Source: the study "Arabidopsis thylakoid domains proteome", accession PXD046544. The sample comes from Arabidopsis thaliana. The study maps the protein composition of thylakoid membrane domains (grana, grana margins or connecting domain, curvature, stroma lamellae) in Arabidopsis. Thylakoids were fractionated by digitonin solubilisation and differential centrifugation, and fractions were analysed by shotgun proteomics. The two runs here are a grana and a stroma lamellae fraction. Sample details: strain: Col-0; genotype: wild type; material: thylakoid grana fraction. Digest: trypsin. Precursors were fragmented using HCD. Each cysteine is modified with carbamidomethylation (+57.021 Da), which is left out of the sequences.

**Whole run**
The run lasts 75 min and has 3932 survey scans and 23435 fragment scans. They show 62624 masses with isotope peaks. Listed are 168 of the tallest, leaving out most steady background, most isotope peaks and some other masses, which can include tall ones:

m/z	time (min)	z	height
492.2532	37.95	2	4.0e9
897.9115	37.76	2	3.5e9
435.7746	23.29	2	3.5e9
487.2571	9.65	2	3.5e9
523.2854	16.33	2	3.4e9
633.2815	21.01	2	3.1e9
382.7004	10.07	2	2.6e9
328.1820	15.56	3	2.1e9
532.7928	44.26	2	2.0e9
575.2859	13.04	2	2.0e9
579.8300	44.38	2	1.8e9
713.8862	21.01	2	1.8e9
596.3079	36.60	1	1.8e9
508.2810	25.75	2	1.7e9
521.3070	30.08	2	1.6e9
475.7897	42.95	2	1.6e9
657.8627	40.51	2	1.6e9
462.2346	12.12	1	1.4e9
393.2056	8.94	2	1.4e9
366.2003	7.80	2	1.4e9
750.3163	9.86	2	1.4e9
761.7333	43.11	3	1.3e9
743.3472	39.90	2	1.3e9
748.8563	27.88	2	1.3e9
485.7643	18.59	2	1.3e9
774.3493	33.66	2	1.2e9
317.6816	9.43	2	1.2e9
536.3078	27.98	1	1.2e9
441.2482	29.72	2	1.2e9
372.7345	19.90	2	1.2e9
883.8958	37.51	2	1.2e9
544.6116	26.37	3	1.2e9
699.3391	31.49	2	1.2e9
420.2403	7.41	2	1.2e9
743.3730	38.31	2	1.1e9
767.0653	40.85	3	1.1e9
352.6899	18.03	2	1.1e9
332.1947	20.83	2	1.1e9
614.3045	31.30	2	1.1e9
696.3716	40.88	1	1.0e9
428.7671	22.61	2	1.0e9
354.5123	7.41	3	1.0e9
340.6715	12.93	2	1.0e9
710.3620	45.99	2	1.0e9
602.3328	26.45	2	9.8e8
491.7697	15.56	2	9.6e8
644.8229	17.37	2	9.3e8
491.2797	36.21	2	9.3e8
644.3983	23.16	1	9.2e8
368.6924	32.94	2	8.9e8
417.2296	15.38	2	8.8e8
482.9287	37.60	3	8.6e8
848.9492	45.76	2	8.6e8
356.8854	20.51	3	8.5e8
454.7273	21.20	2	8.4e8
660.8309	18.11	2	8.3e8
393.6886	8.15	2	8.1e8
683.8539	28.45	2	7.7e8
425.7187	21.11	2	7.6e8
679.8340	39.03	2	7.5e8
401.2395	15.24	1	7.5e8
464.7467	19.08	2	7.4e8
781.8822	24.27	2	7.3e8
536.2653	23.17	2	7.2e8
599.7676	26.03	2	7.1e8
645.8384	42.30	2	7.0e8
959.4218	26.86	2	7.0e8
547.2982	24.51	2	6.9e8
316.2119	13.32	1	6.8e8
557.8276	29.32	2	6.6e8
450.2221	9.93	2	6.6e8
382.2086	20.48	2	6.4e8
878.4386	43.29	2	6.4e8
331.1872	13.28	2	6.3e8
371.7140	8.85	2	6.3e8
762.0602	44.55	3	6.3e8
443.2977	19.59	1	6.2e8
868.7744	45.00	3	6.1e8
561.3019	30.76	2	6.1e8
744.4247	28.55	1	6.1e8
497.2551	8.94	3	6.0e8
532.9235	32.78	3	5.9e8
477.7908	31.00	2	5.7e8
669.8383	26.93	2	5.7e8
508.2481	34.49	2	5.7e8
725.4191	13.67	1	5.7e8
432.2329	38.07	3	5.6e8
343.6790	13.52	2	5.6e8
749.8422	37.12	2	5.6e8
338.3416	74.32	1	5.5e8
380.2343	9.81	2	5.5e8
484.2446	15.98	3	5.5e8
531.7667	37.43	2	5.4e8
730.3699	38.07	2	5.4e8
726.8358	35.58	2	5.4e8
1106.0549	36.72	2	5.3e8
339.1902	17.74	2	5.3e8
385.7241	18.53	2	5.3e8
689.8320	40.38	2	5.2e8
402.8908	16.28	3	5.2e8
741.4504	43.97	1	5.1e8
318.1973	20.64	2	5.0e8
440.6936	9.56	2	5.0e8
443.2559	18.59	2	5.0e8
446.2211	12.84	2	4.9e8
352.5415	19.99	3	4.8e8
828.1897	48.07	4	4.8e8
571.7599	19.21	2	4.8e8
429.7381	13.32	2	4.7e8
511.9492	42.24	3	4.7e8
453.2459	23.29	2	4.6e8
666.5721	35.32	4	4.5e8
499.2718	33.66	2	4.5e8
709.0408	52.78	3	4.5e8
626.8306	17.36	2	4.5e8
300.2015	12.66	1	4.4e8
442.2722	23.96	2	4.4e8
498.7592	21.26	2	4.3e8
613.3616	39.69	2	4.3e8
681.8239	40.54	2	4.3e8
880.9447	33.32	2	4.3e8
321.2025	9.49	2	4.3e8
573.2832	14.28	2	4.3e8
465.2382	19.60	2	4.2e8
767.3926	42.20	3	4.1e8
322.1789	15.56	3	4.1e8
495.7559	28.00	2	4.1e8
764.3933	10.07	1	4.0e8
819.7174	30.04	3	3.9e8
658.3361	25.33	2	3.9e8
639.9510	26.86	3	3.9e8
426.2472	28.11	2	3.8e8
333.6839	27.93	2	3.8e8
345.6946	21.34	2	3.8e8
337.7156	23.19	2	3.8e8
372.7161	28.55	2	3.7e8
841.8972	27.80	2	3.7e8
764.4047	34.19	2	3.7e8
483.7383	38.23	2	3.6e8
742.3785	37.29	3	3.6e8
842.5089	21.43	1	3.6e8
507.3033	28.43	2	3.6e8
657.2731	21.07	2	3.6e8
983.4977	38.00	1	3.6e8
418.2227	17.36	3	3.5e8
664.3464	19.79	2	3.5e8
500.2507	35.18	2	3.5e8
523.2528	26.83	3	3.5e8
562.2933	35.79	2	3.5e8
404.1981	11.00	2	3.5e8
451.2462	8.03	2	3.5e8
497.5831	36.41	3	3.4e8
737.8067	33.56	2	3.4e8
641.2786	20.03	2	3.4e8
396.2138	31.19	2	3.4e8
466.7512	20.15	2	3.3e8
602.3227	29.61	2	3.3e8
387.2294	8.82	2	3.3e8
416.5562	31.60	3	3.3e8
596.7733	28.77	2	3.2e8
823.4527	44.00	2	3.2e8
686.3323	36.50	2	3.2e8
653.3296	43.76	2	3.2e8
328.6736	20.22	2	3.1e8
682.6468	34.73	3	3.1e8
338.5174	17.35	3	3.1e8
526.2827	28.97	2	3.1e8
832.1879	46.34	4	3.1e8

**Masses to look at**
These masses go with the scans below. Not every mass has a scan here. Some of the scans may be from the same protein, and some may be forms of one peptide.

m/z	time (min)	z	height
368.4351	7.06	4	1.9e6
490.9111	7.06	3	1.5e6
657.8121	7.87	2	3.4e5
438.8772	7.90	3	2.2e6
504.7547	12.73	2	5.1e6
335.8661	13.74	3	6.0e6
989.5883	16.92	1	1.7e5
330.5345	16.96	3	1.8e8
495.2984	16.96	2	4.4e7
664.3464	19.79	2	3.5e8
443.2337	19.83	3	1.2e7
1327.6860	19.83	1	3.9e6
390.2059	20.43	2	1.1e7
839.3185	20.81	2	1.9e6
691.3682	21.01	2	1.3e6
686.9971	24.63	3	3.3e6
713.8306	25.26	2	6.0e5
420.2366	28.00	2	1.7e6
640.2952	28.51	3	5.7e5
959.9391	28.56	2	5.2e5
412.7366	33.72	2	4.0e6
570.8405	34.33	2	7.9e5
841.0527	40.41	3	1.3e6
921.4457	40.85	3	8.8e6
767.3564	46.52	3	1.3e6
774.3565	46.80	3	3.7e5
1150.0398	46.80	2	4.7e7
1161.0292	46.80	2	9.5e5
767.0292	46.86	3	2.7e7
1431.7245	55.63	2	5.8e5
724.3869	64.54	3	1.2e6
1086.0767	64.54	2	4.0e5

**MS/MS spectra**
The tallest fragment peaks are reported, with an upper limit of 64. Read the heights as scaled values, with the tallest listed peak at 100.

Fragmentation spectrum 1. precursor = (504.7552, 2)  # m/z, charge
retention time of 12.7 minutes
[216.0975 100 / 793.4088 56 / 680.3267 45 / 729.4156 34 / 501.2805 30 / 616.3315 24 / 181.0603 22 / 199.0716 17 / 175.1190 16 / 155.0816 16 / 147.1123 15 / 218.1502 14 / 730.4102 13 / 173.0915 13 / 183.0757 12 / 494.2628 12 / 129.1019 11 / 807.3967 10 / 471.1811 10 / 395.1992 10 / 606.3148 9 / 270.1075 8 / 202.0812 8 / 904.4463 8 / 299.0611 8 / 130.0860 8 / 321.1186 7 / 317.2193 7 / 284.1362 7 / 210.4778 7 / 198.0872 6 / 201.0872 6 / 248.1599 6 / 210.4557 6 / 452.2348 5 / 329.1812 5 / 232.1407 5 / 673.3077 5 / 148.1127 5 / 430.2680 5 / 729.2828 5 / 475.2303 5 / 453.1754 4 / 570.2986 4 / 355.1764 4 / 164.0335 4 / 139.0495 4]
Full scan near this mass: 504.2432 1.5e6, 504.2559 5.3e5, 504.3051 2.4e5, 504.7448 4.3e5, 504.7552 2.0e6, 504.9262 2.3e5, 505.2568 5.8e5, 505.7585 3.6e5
Top candidate: SQLGEVM[Oxidation]TK [99%]
Source protein: hypothetical protein (AT9943_LOCUS12050, A0A7G2EPN7)
Labelled peaks:
216.0975 b2
793.4088 y7
680.3267 y6
729.4156 y7-CH4SO
616.3315 y6-CH4SO
199.0716 b2-NH3
147.1123 y1
494.2628 y4
129.1019 y1-H2O
395.1992 y3
904.4463 y8-NH3
130.0860 y1-NH3
198.0872 b2-H2O
248.1599 y2
452.2348 y8-H2O^2
329.1812 b3
430.2680 y4-CH4SO

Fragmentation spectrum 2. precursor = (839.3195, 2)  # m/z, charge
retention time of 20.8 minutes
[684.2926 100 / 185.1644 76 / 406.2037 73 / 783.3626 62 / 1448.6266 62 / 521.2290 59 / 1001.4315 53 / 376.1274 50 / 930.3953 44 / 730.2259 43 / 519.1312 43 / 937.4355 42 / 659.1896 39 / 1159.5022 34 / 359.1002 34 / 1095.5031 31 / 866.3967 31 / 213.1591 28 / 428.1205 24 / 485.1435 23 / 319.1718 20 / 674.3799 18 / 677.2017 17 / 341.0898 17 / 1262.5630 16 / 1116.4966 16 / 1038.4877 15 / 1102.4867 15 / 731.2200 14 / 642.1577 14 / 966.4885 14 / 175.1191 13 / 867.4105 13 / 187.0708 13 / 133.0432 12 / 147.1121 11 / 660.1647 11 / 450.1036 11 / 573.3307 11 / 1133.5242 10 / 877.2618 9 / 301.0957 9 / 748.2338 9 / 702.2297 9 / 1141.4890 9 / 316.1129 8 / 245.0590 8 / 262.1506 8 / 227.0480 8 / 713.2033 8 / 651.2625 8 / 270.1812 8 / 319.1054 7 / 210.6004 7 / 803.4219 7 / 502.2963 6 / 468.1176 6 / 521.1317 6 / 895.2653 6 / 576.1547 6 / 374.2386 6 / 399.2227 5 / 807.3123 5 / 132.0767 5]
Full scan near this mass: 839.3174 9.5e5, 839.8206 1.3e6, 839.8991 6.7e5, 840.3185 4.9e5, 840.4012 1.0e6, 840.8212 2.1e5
Top candidate: CTN[Ammonia-loss]CGTAM[Oxidation]VYDSGSR [30%] / something else [70%]
Source protein: PGR5-like protein 1A, chloroplastic (PGRL1A, Q8H112), if the peptide is right
Labelled peaks:
684.2926 y6
406.2037 y4
783.3626 y7
521.2290 y5
1001.4315 y9
930.3953 y8
730.2259 b7-H2O
519.1312 b4
937.4355 y9-CH4SO
659.1896 b6-H2O
1159.5022 y11
359.1002 b3
1095.5031 y11-CH4SO
866.3967 y8-CH4SO
319.1718 y3
677.2017 b6
341.0898 b3-H2O
1038.4877 y10-CH4SO
1102.4867 y10
731.2200 b7-NH3
175.1191 y1
133.0432 a1
660.1647 b6-NH3
877.2618 b8-H2O
301.0957 int(CGT-H2O)
748.2338 b7
1141.4890 y11-H2O
262.1506 y2
651.2625 y12-H2O^2
319.1054 int(CGT)
895.2653 b8
576.1547 b5
807.3123 p-CH4SO^2

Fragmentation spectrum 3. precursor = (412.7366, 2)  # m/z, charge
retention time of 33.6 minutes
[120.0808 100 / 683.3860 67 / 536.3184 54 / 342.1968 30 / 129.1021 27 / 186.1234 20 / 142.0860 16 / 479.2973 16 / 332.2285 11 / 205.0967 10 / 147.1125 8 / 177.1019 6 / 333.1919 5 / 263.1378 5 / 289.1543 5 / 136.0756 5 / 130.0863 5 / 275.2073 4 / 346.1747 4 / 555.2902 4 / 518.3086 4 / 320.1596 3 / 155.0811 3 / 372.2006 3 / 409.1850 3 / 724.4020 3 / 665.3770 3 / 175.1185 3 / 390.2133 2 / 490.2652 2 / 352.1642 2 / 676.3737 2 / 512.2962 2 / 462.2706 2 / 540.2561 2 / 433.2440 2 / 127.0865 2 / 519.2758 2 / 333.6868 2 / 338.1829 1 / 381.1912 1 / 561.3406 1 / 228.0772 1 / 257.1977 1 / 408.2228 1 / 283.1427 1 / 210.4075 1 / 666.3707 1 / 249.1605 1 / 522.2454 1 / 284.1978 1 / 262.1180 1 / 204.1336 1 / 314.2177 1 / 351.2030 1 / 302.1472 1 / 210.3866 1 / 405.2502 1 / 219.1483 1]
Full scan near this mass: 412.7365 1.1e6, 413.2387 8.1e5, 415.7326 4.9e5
Top candidate: VYVAFPK with an M+1 precursor [70%] / SSGLFGKK with an M+1 precursor [10%] / something else [20%]
Source protein: hypothetical protein (AT9943_LOCUS22242, A0A7G2FMR5), if the peptide is right
Labelled peaks (top candidate):
120.0808 imm. F
129.1021 y1-H2O
147.1125 y1
263.1378 b2
136.0756 imm. Y
130.0863 y1-NH3
724.4020 y6
462.2706 y4
433.2440 b4
561.3406 y5
405.2502 a4

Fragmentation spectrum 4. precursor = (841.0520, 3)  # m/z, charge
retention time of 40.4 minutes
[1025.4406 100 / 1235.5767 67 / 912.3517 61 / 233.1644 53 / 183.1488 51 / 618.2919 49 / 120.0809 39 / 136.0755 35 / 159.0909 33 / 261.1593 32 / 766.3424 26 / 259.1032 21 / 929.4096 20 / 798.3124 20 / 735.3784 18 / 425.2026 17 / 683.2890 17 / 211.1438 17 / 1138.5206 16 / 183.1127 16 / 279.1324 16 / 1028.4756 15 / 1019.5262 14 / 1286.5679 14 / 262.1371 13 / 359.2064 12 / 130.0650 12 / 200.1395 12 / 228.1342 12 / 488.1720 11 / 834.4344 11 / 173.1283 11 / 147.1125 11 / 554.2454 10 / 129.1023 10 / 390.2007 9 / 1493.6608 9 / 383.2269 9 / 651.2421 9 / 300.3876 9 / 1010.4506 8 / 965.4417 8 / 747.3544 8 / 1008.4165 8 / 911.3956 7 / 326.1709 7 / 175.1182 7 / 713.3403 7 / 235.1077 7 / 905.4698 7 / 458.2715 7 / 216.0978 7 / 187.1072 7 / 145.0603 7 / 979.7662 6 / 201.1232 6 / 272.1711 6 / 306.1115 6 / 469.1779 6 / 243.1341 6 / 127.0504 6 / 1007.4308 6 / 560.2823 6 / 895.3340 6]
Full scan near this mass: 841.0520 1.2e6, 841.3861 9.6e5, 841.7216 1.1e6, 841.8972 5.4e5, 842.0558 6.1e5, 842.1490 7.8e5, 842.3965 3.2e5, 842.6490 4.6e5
Top candidate: FLEASM[Oxidation]AYVSGNPILNDEEYDK [99%]
Source protein: PGR5-like protein 1A, chloroplastic (PGRL1A, Q8H112)
Labelled peaks:
1025.4406 y8
1235.5767 y10
912.3517 y7
233.1644 a2
183.1488 int(PI-CO)
618.2919 y10^2
120.0809 imm. F
136.0755 imm. Y
261.1593 b2
766.3424 b7
259.1032 int(SGN)
929.4096 b8
798.3124 y6
425.2026 y3
683.2890 y5
211.1438 int(PI)
1138.5206 y9
1028.4756 b9
1286.5679 b12
262.1371 y2
200.1395 int(LN-CO)
228.1342 int(LN)
147.1125 y1
554.2454 y4
129.1023 y1-H2O
390.2007 b3
1493.6608 y13
1008.4165 y8-NH3
911.3956 b8-H2O
235.1077 int(AY)
187.1072 int(VS)
145.0603 int(SG)
306.1115 int(ASM[Oxidation])
469.1779 int(SM[Oxidation]AY)
243.1341 int(LE)
127.0504 int(SG-H2O)
1007.4308 y8-H2O
895.3340 y7-NH3

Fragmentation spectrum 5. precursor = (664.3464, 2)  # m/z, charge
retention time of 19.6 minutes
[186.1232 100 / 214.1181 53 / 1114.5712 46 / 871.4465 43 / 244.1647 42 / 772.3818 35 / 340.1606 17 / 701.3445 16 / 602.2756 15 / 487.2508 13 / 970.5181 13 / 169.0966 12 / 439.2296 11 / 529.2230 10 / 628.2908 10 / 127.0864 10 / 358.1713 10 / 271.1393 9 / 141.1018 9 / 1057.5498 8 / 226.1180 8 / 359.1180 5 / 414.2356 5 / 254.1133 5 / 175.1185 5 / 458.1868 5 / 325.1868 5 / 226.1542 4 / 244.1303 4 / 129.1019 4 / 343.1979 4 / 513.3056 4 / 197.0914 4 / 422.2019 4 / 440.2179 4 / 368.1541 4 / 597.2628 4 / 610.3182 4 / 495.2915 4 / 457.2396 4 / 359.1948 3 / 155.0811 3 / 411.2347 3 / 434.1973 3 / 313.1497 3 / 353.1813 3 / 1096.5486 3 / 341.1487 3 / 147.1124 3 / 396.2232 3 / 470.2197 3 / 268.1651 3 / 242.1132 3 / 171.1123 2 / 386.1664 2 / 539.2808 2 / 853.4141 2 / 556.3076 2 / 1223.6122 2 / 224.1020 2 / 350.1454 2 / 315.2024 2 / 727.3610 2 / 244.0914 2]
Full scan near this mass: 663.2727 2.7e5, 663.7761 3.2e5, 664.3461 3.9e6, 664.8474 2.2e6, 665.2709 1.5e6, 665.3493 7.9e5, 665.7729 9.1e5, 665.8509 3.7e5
Top candidate: NVGSVVAVDQDPK [99%]
Source protein: Photosystem I reaction center subunit IV A, chloroplastic (PSAE1, Q9S831) (or a close relative)
Labelled peaks:
186.1232 a2
214.1181 b2
1114.5712 y11
871.4465 y8
244.1647 y2
772.3818 y7
340.1606 b4-H2O
701.3445 y6
602.2756 y5
487.2508 y4
970.5181 y9
439.2296 b5-H2O
358.1713 b4
271.1393 b3
1057.5498 y10
226.1180 int(VGS-H2O)
359.1180 int(DQD)
254.1133 b3-NH3
458.1868 int(VDQD)
226.1542 y2-H2O
244.1303 int(VGS)
129.1019 y1-H2O
343.1979 int(VGSV)
197.0914 b2-NH3
440.2179 b5-NH3
610.3182 b7-NH3
457.2396 b5
359.1948 y3
341.1487 b4-NH3
147.1124 y1
470.2197 y4-NH3
171.1123 int(VA)
539.2808 b6-NH3
556.3076 b6
244.0914 int(DQ)

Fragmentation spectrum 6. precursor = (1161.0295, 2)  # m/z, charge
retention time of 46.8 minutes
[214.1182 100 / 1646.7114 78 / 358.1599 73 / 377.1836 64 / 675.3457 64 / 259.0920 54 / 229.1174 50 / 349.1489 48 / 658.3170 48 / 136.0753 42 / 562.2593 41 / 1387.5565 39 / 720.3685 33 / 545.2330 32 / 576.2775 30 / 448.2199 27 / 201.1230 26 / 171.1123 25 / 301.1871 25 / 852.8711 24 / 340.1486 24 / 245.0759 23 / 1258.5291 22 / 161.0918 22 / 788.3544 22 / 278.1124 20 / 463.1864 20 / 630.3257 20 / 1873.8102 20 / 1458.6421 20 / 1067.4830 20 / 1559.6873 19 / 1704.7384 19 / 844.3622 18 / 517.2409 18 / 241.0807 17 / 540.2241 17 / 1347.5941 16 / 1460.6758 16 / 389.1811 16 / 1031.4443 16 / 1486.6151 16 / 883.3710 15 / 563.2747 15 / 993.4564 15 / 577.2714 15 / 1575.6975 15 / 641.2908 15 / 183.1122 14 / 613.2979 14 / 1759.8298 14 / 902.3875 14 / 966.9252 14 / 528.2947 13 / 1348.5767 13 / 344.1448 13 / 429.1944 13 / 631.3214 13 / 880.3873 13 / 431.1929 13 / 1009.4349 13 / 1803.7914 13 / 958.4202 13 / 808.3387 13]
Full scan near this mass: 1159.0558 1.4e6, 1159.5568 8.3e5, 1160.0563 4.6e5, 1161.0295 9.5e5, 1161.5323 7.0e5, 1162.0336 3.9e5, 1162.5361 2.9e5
Top candidate: VNYANISTNNYALDEVEEVAA + a sodium ion in place of a proton (+21.982 Da) (site open) [90%]
Source protein: Photosystem I reaction center subunit IV A, chloroplastic (PSAE1, Q9S831)
Labelled peaks:
214.1182 b2
1646.7114 y15
358.1599 int(EVE)
377.1836 b3
675.3457 b6
259.0920 int(EE)
229.1174 int(EV)
349.1489 int(NYA)
658.3170 b6-NH3
136.0753 imm. Y
562.2593 b5
545.2330 b5-NH3
448.2199 b4
201.1230 int(IS)
171.1123 int(VA)
340.1486 int(EVE-H2O)
161.0918 y2
278.1124 int(NY)
1873.8102 y17
1458.6421 y13
1067.4830 y10
1559.6873 y14
1704.7384 b15
241.0807 int(EE-H2O)
883.3710 y8
1575.6975 b14
183.1122 int(IS-H2O)
1759.8298 y16
429.1944 int(EEVA)
431.1929 b4-NH3
1803.7914 b16

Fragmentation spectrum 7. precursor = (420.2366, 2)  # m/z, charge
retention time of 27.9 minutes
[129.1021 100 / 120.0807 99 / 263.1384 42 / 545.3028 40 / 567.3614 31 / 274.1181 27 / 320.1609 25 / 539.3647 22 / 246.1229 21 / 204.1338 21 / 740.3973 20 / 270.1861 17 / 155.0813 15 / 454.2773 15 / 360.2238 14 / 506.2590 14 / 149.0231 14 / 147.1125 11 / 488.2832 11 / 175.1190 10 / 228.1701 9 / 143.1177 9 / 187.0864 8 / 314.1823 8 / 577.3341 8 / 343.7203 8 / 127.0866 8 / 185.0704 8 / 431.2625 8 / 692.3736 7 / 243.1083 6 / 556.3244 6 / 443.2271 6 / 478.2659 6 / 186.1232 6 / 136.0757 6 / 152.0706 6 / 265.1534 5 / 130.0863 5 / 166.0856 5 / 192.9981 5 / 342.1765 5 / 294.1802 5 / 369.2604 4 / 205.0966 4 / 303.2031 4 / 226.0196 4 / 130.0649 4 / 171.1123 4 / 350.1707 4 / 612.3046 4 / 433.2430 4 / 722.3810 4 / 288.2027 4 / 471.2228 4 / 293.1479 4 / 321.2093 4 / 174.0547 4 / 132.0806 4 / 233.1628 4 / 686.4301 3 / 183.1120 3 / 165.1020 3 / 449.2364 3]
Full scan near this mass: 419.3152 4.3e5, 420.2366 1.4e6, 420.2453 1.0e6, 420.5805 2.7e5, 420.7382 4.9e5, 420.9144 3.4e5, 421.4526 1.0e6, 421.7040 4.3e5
Top candidate: VYVAFP[Oxidation]K [70%] / something else [30%]
Source protein: hypothetical protein (AT9943_LOCUS22242, A0A7G2FMR5), if the peptide is right
Labelled peaks:
129.1021 y1-H2O
120.0807 imm. F
263.1384 b2
740.3973 y6
147.1125 y1
577.3341 y5
478.2659 y4
136.0757 imm. Y
130.0863 y1-NH3
433.2430 b4

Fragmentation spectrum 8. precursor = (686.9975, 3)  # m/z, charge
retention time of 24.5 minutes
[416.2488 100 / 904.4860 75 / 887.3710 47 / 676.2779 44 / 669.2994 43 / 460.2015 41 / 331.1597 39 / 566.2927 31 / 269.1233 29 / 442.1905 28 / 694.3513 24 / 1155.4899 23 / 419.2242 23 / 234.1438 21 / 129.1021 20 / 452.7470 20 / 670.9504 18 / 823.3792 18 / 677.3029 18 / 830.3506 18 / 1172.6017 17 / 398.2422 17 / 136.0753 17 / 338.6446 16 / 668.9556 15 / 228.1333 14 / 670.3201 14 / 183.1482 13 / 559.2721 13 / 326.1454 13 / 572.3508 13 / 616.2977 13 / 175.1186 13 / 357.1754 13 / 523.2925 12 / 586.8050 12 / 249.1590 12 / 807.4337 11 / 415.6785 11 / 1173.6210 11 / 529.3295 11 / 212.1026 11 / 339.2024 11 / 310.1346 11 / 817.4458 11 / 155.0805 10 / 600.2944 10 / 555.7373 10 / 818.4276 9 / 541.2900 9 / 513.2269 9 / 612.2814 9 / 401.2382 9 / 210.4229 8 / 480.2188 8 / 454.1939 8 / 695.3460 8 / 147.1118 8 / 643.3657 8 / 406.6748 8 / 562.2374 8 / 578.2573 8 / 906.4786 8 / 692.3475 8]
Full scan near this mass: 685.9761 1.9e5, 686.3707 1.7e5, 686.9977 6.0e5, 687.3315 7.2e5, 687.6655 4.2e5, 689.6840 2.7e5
Top candidate: RSGGGM[Oxidation]GGPGGPGNPLQFGQSK [99%]
Source protein: ATP-dependent zinc metalloprotease FTSH 2, chloroplastic (FTSH2, O80860)
Labelled peaks:
904.4860 y8
887.3710 b11
676.2779 b8
566.2927 y5
269.1233 int(PGN)
694.3513 y6
1155.4899 b14
419.2242 y4
234.1438 y2
129.1021 y1-H2O
452.7470 y8^2
823.3792 b11-CH4SO
830.3506 b10
1172.6017 y11
338.6446 b8^2
326.1454 int(GPGN)
586.8050 y11^2
807.4337 y7
415.6785 b10^2
212.1026 int(GGP)
339.2024 int(PLQ)
310.1346 b7^2
612.2814 b8-CH4SO
480.2188 int(PGGPGN)
147.1118 y1
406.6748 b10-H2O^2
562.2374 b6
578.2573 b14^2
692.3475 y14^2

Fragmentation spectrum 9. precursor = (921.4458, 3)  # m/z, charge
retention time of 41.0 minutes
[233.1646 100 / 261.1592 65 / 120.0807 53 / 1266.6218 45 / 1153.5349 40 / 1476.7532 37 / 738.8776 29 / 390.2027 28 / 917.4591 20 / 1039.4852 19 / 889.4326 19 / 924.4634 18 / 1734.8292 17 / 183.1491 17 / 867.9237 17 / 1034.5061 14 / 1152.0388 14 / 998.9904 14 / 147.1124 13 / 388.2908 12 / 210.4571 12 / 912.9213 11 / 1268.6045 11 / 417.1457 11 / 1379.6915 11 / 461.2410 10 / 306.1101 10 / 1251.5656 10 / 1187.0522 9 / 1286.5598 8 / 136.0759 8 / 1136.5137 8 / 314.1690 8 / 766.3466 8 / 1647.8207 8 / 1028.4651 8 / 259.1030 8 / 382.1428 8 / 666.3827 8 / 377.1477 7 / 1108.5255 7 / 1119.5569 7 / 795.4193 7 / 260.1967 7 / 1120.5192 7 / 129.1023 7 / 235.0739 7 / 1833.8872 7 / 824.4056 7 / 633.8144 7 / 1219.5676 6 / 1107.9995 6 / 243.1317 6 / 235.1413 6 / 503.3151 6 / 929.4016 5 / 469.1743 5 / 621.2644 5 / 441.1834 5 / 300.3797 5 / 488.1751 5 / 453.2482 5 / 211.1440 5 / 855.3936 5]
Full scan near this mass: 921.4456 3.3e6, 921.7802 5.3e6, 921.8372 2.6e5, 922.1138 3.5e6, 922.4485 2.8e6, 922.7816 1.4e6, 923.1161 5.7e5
Against scan 4, this peptide measures about 241.18 Da heavier. The peaks in common include that scan's b2, b3, b7, b8, b9, b12 and y1. Moved by the same mass: that scan's y2 to 503.3151 (y4 here), y3 to 666.3827 (y5 here), y4 to 795.4193 (y6 here), y5 to 924.4634 (y7 here), y6 to 1039.4852 (y8 here).
Top candidate: FLEASM[Oxidation]AYVSGNPILNDEEYDKLK [99%]
Source protein: PGR5-like protein 1A, chloroplastic (PGRL1A, Q8H112)
Labelled peaks:
233.1646 a2
261.1592 b2
120.0807 imm. F
1266.6218 y10
1153.5349 y9
1476.7532 y12
738.8776 y12^2
390.2027 b3
917.4591 y16^2
1039.4852 y8
924.4634 y7
1734.8292 y15
183.1491 int(PI-CO)
867.9237 y15^2
1034.5061 y18^2
998.9904 y17^2
147.1124 y1
388.2908 y3
1379.6915 y11
461.2410 b4
306.1101 int(ASM[Oxidation])
1251.5656 y22^2
1187.0522 y21^2
1286.5598 b12
136.0759 imm. Y
1136.5137 y9-NH3
314.1690 int(LEA)
766.3466 b7
1647.8207 y14
1028.4651 b9
259.1030 int(SGN)
382.1428 int(M[Oxidation]AY)
666.3827 y5
377.1477 int(ASM[Oxidation]A)
1108.5255 b11-CH4SO
795.4193 y6
260.1967 y2
129.1023 y1-H2O
235.0739 int(SM[Oxidation])
1833.8872 y16
824.4056 y14^2
633.8144 y10^2
243.1317 int(LE)
503.3151 y4
929.4016 b8
469.1743 int(SM[Oxidation]AY)
211.1440 int(PI)

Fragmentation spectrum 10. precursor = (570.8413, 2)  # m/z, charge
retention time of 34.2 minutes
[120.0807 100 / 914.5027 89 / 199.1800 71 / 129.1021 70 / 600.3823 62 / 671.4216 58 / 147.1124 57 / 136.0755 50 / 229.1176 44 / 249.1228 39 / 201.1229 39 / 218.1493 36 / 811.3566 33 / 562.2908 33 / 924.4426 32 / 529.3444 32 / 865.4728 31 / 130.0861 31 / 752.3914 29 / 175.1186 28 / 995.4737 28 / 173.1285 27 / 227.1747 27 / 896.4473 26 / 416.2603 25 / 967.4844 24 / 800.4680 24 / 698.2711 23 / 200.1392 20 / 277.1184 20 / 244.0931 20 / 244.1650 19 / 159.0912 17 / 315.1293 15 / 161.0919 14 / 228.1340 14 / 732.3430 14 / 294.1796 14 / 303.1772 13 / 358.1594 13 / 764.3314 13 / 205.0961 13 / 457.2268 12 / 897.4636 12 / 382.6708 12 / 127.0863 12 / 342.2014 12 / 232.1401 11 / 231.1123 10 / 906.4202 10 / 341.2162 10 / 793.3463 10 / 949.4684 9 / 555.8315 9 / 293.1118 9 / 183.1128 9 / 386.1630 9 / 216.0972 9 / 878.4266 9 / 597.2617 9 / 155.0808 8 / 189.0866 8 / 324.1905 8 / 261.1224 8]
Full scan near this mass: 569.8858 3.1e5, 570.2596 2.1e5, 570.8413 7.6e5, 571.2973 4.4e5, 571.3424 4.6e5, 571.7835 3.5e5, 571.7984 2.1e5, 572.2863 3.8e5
Top candidate: LLNEAAILAGR [99%]
Source protein: ATP-dependent zinc metalloprotease FTSH 2, chloroplastic (FTSH2, O80860) (or a close relative)
Labelled peaks:
914.5027 y9
199.1800 a2
600.3823 y6
671.4216 y7
529.3444 y5
175.1186 y1
227.1747 b2
416.2603 y4
800.4680 y8
315.1293 int(NEA)
303.1772 y3
232.1401 y2
341.2162 b3
324.1905 b3-NH3

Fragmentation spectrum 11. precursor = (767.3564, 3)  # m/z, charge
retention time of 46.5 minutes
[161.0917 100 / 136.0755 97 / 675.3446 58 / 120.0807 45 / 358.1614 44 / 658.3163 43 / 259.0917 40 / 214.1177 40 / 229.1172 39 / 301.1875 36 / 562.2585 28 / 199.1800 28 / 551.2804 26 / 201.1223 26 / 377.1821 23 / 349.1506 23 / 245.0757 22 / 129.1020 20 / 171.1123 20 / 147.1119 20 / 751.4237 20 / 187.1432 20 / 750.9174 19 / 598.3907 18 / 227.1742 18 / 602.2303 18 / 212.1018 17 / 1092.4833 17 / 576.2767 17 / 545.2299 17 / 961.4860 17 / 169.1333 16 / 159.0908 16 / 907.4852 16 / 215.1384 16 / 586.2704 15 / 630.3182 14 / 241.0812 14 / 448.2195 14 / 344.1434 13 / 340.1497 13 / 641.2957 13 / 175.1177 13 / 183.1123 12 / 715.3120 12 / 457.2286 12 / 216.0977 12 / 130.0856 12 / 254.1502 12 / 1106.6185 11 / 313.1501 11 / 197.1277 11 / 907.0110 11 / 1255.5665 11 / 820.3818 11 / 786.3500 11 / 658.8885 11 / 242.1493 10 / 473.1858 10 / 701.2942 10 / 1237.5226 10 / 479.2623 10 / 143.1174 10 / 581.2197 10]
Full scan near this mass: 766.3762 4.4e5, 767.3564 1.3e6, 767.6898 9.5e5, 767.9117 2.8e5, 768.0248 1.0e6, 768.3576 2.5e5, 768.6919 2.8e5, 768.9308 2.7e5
Relative to scan 6, this peptide measures about 21.00 Da lighter. The peaks in common include that scan's b2, b3, b4, b5, b6 and y2.
Top candidate: VNYANISTNN[Deamidated]YALDEVEEVAA [50%] / VNYANISTN[Deamidated]NYALDEVEEVAA [35%]
Source protein: Photosystem I reaction center subunit IV A, chloroplastic (PSAE1, Q9S831)
Labelled peaks (top candidate):
161.0917 y2
136.0755 imm. Y
675.3446 b6
358.1614 int(LDE)
658.3163 b6-NH3
214.1177 b2
562.2585 b5
377.1821 b3
349.1506 int(NYA)
1092.4833 b10
545.2299 b5-NH3
448.2195 b4
344.1434 int(DEV)
340.1497 int(LDE-H2O)
457.2286 int(LDEV)
1255.5665 b11
242.1493 y3-H2O
473.1858 int(DEVE)

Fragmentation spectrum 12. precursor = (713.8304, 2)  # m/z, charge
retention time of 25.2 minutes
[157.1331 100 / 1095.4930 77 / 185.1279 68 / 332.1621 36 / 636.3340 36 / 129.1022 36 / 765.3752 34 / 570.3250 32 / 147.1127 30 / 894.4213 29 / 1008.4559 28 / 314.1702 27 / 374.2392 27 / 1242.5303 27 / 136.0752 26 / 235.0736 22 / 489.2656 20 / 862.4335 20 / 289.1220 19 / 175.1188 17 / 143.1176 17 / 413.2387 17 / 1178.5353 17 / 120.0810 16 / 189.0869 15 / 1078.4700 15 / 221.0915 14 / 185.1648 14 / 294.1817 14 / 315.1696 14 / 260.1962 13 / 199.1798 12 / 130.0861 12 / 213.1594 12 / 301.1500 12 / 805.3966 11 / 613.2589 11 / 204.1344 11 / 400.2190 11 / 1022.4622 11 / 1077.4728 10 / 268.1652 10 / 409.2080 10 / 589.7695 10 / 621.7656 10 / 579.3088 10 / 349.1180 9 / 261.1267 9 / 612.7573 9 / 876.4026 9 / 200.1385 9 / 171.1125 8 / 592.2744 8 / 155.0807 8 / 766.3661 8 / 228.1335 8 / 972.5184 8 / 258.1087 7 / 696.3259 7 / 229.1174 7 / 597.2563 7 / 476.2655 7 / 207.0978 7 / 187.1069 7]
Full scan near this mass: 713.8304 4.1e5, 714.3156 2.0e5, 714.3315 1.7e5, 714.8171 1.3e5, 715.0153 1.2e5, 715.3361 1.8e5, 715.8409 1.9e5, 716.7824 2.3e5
Top candidate: AIM[Oxidation]SNEEFDNLK [99%]
Source protein: PGR5-like protein 1A, chloroplastic (PGRL1A, Q8H112) (or a close relative)
Labelled peaks:
157.1331 a2
1095.4930 y9
185.1279 b2
332.1621 b3
636.3340 y5
129.1022 y1-H2O
765.3752 y6
147.1127 y1
894.4213 y7
1008.4559 y8
374.2392 y3
1242.5303 y10
235.0736 int(M[Oxidation]S)
489.2656 y4
1178.5353 y10-CH4SO
120.0810 imm. F
1078.4700 y9-NH3
260.1962 y2
130.0861 y1-NH3
613.2589 y10-NH3^2
1077.4728 y9-H2O
268.1652 b3-CH4SO
589.7695 y10-CH4SO^2
621.7656 y10^2
349.1180 int(M[Oxidation]SN)
261.1267 int(IM[Oxidation])
612.7573 y10-H2O^2
876.4026 y7-H2O
200.1385 int(NL-CO)
228.1335 int(NL)

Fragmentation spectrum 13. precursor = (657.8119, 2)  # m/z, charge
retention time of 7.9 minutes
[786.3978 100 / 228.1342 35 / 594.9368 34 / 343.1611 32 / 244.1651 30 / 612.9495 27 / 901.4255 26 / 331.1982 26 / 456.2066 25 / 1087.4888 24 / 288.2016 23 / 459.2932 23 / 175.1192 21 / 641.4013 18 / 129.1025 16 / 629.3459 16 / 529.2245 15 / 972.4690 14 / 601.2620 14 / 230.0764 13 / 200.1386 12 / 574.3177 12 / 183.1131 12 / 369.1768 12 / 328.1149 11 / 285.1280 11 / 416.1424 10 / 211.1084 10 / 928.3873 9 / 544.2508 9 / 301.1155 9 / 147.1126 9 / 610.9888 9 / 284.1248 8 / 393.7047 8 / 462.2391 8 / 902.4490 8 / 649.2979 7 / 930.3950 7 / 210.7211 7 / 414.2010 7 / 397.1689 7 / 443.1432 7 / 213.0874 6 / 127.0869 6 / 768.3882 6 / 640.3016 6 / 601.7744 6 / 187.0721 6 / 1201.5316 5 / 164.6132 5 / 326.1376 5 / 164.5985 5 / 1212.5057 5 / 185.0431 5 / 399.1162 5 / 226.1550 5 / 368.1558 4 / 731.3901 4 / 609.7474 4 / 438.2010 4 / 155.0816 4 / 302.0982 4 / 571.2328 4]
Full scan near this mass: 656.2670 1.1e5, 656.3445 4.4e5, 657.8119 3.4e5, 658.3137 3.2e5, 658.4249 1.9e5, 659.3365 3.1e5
Top candidate: LNDADPDDKPSK [95%]
Source protein: hypothetical protein (AT9943_LOCUS12050, A0A7G2EPN7)
Labelled peaks:
786.3978 y7
228.1342 b2
343.1611 b3
901.4255 y8
331.1982 y3
456.2066 int(PDDK)
1087.4888 y10
459.2932 y4
129.1025 y1-H2O
529.2245 b5
972.4690 y9
230.0764 int(ND)
200.1386 a2
574.3177 y5
328.1149 int(DPD)
416.1424 int(NDAD)
211.1084 b2-NH3
544.2508 y10^2
301.1155 int(NDA)
147.1126 y1
284.1248 int(ADP)
393.7047 y7^2
649.2979 p-NH3^2
414.2010 b4
397.1689 b4-NH3
443.1432 int(DPDD)
213.0874 int(DP)
768.3882 y7-H2O
187.0721 int(DA)
1201.5316 y11
326.1376 b3-NH3
226.1550 int(KP)
302.0982 int(DAD)

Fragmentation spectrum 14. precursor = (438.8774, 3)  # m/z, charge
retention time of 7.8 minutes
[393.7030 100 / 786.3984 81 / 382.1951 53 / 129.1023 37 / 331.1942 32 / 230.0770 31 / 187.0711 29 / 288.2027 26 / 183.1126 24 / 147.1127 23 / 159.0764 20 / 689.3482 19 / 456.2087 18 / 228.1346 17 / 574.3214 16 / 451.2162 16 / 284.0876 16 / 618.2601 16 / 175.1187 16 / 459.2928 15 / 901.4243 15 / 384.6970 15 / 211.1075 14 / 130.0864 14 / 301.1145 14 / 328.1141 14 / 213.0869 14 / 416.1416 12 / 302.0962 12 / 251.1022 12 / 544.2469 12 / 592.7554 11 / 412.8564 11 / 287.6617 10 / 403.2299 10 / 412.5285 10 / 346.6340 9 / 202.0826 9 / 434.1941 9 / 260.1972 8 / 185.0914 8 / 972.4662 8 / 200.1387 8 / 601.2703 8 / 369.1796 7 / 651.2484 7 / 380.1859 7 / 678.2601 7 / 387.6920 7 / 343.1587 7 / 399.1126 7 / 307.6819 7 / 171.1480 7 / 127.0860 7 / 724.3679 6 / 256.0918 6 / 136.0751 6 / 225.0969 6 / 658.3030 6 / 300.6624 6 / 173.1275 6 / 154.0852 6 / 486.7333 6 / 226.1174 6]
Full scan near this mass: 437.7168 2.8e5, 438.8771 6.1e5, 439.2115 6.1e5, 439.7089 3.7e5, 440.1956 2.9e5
Same neutral mass as scan 13, at another charge and at about the same time. The peaks in common include that scan's y3, y4, y5, y7, y7^2, y8, y9 and y10^2.
Top candidate: LNDADPDDKPSK [99%]
Source protein: hypothetical protein (AT9943_LOCUS12050, A0A7G2EPN7)
Labelled peaks:
393.7030 y7^2
786.3984 y7
129.1023 y1-H2O
331.1942 y3
230.0770 int(ND)
187.0711 int(DA)
147.1127 y1
159.0764 int(DA-CO)
689.3482 y6
456.2087 int(PDDK)
228.1346 b2
574.3214 y5
451.2162 y8^2
459.2928 y4
901.4243 y8
384.6970 y7-H2O^2
211.1075 b2-NH3
130.0864 y1-NH3
301.1145 int(NDA)
328.1141 int(DPD)
213.0869 int(DP)
416.1416 int(NDAD)
302.0962 int(DAD)
544.2469 y10^2
592.7554 y11-NH3^2
287.6617 y5^2
202.0826 int(ND-CO)
185.0914 int(PS)
972.4662 y9
200.1387 a2
601.2703 y11^2
343.1587 b3
486.7333 y9^2

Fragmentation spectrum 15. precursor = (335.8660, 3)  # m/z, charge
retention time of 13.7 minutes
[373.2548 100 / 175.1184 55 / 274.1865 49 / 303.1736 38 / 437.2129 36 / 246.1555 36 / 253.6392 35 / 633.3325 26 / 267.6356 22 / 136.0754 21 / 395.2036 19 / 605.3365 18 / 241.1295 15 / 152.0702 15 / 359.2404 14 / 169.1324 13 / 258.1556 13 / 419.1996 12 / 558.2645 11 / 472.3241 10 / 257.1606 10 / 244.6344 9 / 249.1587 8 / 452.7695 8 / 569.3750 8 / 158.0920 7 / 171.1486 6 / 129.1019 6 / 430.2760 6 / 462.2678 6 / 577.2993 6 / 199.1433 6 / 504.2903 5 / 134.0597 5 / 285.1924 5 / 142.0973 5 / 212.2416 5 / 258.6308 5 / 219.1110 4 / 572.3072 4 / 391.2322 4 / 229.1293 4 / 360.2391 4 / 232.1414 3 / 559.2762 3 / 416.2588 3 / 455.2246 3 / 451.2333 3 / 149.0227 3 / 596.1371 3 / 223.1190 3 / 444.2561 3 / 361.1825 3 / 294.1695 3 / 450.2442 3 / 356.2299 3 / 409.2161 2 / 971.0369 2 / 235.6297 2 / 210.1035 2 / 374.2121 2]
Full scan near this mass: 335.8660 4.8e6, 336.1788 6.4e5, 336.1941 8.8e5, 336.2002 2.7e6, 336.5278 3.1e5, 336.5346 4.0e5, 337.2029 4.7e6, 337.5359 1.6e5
Top candidate: no confident match

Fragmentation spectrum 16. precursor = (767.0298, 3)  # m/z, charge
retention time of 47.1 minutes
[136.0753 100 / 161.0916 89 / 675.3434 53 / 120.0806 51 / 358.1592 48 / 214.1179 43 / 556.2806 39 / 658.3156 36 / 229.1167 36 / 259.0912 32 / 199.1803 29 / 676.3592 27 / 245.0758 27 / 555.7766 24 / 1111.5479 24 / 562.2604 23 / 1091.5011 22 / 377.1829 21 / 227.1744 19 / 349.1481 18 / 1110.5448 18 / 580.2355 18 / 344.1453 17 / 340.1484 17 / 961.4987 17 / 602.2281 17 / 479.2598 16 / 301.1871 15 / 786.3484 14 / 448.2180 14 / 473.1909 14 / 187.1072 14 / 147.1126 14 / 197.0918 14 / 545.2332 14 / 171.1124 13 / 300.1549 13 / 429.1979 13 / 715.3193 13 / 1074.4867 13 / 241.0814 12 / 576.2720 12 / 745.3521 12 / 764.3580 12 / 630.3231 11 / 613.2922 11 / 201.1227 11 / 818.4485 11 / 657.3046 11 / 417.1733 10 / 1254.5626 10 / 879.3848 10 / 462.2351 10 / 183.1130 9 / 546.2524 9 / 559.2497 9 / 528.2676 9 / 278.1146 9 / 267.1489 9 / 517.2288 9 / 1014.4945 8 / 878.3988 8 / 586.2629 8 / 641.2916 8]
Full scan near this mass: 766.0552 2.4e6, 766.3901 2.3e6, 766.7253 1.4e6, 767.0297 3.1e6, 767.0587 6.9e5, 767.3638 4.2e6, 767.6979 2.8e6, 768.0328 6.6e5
Compared with scan 6, the neutral mass is about 21.98 Da lighter. The peaks in common include that scan's b2, b3, b4, b5, b6 and y2.
Top candidate: VNYANISTNNYALDEVEEVAA [90%]
Source protein: Photosystem I reaction center subunit IV A, chloroplastic (PSAE1, Q9S831)
Labelled peaks:
136.0753 imm. Y
161.0916 y2
675.3434 b6
358.1592 int(LDE)
214.1179 b2
658.3156 b6-NH3
562.2604 b5
1091.5011 b10
377.1829 b3
349.1481 int(NYA)
344.1453 int(DEV)
340.1484 int(LDE-H2O)
448.2180 b4
197.0918 b2-NH3
545.2332 b5-NH3
300.1549 int(ALD)
429.1979 int(ALDE)
1074.4867 b10-NH3
745.3521 b7-NH3
417.1733 int(STNN)
1254.5626 b11
462.2351 int(YANI)

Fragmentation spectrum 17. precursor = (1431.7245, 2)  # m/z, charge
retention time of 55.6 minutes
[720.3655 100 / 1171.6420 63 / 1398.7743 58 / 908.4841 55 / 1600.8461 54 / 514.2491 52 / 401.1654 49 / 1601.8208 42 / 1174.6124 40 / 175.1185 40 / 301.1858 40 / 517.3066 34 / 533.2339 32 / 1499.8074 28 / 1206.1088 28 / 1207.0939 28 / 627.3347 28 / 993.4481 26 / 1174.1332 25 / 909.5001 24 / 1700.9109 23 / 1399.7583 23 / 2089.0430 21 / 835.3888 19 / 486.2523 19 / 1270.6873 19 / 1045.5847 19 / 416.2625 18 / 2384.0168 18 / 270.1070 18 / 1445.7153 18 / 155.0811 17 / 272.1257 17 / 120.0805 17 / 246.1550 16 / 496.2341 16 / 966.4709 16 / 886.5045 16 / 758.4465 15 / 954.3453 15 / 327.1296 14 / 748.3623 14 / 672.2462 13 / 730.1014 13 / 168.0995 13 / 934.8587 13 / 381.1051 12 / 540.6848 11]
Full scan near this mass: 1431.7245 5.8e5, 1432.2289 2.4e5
Top candidate: unidentified

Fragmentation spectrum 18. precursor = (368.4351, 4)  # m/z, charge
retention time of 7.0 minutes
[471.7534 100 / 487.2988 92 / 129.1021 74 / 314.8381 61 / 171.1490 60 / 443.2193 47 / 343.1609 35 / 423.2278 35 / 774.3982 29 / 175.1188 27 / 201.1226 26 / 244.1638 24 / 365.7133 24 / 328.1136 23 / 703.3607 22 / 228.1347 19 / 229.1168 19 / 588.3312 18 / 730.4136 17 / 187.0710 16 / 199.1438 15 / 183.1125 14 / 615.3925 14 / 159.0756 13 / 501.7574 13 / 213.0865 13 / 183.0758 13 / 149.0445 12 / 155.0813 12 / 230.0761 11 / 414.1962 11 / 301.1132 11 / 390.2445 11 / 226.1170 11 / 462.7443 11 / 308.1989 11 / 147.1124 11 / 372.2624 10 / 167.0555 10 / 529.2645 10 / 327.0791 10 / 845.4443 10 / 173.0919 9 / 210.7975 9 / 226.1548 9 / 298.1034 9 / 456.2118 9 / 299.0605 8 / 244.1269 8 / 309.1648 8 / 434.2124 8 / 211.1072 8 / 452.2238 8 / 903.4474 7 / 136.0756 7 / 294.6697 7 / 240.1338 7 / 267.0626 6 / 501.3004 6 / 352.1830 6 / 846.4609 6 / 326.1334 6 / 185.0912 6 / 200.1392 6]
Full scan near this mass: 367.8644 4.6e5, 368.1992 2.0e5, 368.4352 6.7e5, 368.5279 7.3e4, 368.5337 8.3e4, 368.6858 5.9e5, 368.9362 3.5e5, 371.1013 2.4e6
Relative to scan 14, the neutral mass is about 156.10 Da heavier. Shared peaks include scan 14's b2 and b3. Moved by the same mass, divided by the ion's charge: scan 14's y3 to 487.2988 (y4 here), y4 to 615.3925 (y5 here), y5 to 730.4136 (y6 here), y5^2 to 365.7133 (y6^2 here), y6 to 845.4443 (y7 here).
Top candidate: LNDADPDDKPSKR [99%]
Source protein: hypothetical protein (AT9943_LOCUS12050, A0A7G2EPN7)
Labelled peaks:
471.7534 y8^2
487.2988 y4
314.8381 y8^3
343.1609 b3
423.2278 y7^2
175.1188 y1
365.7133 y6^2
328.1136 int(DPD)
228.1347 b2
730.4136 y6
187.0710 int(DA)
615.3925 y5
159.0756 int(DA-CO)
213.0865 int(DP)
230.0761 int(ND)
414.1962 b4
301.1132 int(NDA)
390.2445 y3
462.7443 y8-H2O^2
308.1989 y5^2
529.2645 y9^2
845.4443 y7
226.1548 int(KP)
456.2118 int(PDDK)
244.1269 int(DK)
211.1072 b2-NH3
326.1334 b3-NH3
185.0912 int(PS)
200.1392 a2
Probable co-eluting peptide: VVEADSEKPK, 3+, precursor 367.86. Ions: y1 147.1124, b2 199.1438, y2 244.1638, y3 372.2624, y4 501.3004, y5 588.3312, y6 703.3607, y7 774.3982

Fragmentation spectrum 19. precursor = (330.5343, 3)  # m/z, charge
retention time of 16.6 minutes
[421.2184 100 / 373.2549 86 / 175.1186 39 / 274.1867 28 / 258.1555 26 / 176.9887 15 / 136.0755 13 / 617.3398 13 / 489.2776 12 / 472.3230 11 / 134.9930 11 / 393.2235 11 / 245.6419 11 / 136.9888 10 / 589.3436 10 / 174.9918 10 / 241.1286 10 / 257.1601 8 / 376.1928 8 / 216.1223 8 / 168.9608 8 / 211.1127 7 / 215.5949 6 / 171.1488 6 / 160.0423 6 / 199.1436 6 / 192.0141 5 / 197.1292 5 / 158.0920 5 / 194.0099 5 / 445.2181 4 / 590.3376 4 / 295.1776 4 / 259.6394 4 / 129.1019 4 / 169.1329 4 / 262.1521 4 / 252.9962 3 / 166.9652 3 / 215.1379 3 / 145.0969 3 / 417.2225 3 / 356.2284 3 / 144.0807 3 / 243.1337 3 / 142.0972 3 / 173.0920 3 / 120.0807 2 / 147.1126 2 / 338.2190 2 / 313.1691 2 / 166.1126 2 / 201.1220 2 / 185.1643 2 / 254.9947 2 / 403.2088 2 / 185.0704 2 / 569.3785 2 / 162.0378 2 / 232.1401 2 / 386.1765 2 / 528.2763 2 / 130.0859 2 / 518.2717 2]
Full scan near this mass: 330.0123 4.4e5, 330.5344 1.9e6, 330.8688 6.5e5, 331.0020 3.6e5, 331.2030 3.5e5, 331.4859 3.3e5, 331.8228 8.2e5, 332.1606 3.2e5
Top candidate: TRYPVVVR [99%]
Source protein: Photosystem I reaction center subunit IV A, chloroplastic (PSAE1, Q9S831) (or a close relative)
Labelled peaks:
421.2184 b3
373.2549 y3
175.1186 y1
274.1867 y2
258.1555 b2
136.0755 imm. Y
617.3398 b5
472.3230 y4
393.2235 a3
589.3436 a5
241.1286 b2-NH3
257.1601 y2-NH3
211.1127 b3^2
171.1488 int(VV-CO)
199.1436 int(VV)
197.1292 int(PV)
158.0920 y1-NH3
259.6394 b4^2
169.1329 int(PV-CO)
417.2225 int(RYP)
356.2284 y3-NH3
403.2088 b3-H2O
569.3785 y5
518.2717 b4

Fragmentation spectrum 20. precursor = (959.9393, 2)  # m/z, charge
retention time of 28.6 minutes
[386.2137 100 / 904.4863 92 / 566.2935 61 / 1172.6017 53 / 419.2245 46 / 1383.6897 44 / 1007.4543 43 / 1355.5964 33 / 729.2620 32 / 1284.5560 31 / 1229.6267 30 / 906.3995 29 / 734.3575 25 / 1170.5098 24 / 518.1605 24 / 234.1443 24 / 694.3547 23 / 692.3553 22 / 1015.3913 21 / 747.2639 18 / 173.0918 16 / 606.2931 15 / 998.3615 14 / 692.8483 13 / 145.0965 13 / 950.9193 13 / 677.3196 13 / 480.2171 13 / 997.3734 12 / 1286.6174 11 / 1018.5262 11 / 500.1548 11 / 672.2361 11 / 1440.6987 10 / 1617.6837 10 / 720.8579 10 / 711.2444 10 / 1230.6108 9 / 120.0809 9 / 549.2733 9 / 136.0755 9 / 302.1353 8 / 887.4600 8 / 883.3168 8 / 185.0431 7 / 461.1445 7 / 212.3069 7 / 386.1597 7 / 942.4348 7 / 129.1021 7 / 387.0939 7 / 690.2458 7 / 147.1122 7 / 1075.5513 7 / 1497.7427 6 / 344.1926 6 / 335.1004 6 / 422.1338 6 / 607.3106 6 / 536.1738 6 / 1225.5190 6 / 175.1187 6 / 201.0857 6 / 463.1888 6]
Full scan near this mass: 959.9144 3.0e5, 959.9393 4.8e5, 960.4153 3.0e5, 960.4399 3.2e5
Compared with scan 8, the neutral mass is about 140.11 Da lighter. Recurring here: that scan's y1, y2, y4, y5, y6, y8, y11 and y14^2. Shifted by that mass: scan 8's b6 to 422.1338 (b5 here), b8 to 536.1738 (b7 here), b10 to 690.2458 (b9 here), b11 to 747.2639 (b10 here), b14 to 1015.3913 (b13 here).
Top candidate: SGGGM[Dioxidation]GGPGGPGNPLQFGQSK [85%] / something else [15%]
Source protein: ATP-dependent zinc metalloprotease FTSH 2, chloroplastic (FTSH2, O80860)
Labelled peaks:
904.4863 y8
566.2935 y5
1172.6017 y11
419.2245 y4
1383.6897 y14
729.2620 b10-H2O
1229.6267 y12
518.1605 b7-H2O
234.1443 y2
694.3547 y6
692.3553 y14^2
1015.3913 b13
747.2639 b10
998.3615 b13-NH3
950.9193 p-H2O^2
677.3196 y6-NH3
480.2171 int(PGGPGN)
997.3734 b13-H2O
1018.5262 y9
672.2361 b9-H2O
1440.6987 y15
720.8579 y15^2
120.0809 imm. F
549.2733 y5-NH3
887.4600 y8-NH3
461.1445 b6-H2O
129.1021 y1-H2O
690.2458 b9
147.1122 y1
1075.5513 y10
1497.7427 y16
344.1926 y3-H2O
335.1004 int(GGGM[Dioxidation])
422.1338 b5
536.1738 b7
1225.5190 b15

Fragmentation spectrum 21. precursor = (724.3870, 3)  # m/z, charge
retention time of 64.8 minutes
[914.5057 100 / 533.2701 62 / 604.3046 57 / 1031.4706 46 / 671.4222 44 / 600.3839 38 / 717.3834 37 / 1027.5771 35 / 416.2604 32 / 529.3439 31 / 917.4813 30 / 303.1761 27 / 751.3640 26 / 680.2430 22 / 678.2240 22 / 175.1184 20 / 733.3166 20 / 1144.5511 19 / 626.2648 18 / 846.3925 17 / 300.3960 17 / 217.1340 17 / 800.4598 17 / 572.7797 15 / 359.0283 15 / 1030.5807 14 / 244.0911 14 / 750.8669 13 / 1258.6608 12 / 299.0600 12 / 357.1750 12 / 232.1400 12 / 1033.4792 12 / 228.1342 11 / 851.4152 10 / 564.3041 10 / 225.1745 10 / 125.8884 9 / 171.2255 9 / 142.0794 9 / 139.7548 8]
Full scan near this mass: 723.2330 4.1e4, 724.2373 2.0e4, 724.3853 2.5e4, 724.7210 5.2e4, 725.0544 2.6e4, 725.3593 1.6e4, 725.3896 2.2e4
Compared with scan 10, this peptide measures about 1030.47 Da heavier. Recurring here: that scan's y2, y3, y4, y5, y6, y7, y8 and y9.
Top candidate: TPGFSGADLANLLNEAAILAGR [99%]
Source protein: ATP-dependent zinc metalloprotease FTSH 2, chloroplastic (FTSH2, O80860) (or a close relative)
Labelled peaks:
914.5057 y9
1031.4706 b11
671.4222 y7
600.3839 y6
1027.5771 y10
416.2604 y4
529.3439 y5
303.1761 y3
175.1184 y1
733.3166 b8
1144.5511 b12
846.3925 b9
800.4598 y8
244.0911 int(NE)
357.1750 int(LNE)
232.1400 y2
228.1342 a3

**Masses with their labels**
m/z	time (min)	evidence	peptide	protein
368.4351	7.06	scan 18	LNDADPDDKPSKR	hypothetical protein (A0A7G2EPN7)
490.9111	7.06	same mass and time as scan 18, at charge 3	LNDADPDDKPSKR	hypothetical protein (A0A7G2EPN7)
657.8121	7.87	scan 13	LNDADPDDKPSK	hypothetical protein (A0A7G2EPN7)
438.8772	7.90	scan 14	LNDADPDDKPSK	hypothetical protein (A0A7G2EPN7)
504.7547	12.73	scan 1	SQLGEVM[Oxidation]TK	hypothetical protein (A0A7G2EPN7)
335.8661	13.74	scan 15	unknown	-
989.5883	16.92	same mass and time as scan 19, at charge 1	TRYPVVVR	PSAE1 (or a close relative)
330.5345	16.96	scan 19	TRYPVVVR	PSAE1 (or a close relative)
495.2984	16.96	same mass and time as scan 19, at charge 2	TRYPVVVR	PSAE1 (or a close relative)
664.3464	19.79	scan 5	NVGSVVAVDQDPK	PSAE1 (or a close relative)
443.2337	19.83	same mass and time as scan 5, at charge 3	NVGSVVAVDQDPK	PSAE1 (or a close relative)
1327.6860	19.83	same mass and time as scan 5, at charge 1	NVGSVVAVDQDPK	PSAE1 (or a close relative)
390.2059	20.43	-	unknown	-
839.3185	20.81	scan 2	CTN[Ammonia-loss]CGTAM[Oxidation]VYDSGSR (only a guess)	PGRL1A, if the peptide is right
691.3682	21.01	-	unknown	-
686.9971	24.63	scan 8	RSGGGM[Oxidation]GGPGGPGNPLQFGQSK	FTSH2
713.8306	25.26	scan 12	AIM[Oxidation]SNEEFDNLK	PGRL1A (or a close relative)
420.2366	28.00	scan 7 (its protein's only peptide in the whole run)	VYVAFP[Oxidation]K (uncertain)	hypothetical protein (A0A7G2FMR5), if the peptide is right (rests on one peptide)
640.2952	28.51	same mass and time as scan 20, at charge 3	SGGGM[Dioxidation]GGPGGPGNPLQFGQSK	FTSH2
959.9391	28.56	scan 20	SGGGM[Dioxidation]GGPGGPGNPLQFGQSK	FTSH2
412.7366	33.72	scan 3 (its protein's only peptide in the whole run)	VYVAFPK with an M+1 precursor (uncertain)	hypothetical protein (A0A7G2FMR5), if the peptide is right (rests on one peptide)
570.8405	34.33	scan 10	LLNEAAILAGR	FTSH2 (or a close relative)
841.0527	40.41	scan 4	FLEASM[Oxidation]AYVSGNPILNDEEYDK	PGRL1A
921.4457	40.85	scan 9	FLEASM[Oxidation]AYVSGNPILNDEEYDKLK	PGRL1A
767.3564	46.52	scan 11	VNYANISTNN[Deamidated]YALDEVEEVAA (site uncertain)	PSAE1
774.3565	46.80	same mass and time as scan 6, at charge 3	VNYANISTNNYALDEVEEVAA and a sodium ion in place of a proton (+21.982 Da), position not fixed by the fragments	PSAE1
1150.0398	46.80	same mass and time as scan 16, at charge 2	VNYANISTNNYALDEVEEVAA	PSAE1
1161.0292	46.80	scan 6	VNYANISTNNYALDEVEEVAA and a sodium ion in place of a proton (+21.982 Da), position not fixed by the fragments	PSAE1
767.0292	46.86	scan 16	VNYANISTNNYALDEVEEVAA	PSAE1
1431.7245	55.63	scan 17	unknown	-
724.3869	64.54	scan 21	TPGFSGADLANLLNEAAILAGR	FTSH2 (or a close relative)
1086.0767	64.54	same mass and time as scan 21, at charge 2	TPGFSGADLANLLNEAAILAGR	FTSH2 (or a close relative)

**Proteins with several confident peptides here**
- Scans 1, 13, 14 and 18: 3 peptides of hypothetical protein (AT9943_LOCUS12050, A0A7G2EPN7). These scans cover residues 207-228 of its 874 residues.
- Scans 4, 9 and 12: 3 peptides of PGR5-like protein 1A, chloroplastic (PGRL1A, Q8H112). These scans cover residues 112-123 and 143-166 of its 324 residues. 1 of the peptides could also come from a close relative. Scan 2 may belong here too.
- Scans 5, 6, 11, 16 and 19: 3 peptides of Photosystem I reaction center subunit IV A, chloroplastic (PSAE1, Q9S831). These scans cover residues 99-119 and 123-143 of its 143 residues. 2 of the peptides could also come from a close relative.
- Scans 8, 10, 20 and 21: 4 peptides of ATP-dependent zinc metalloprotease FTSH 2, chloroplastic (FTSH2, O80860). These scans cover residues 192-213 and 428-449 of its 695 residues. 2 of the peptides could also come from a close relative.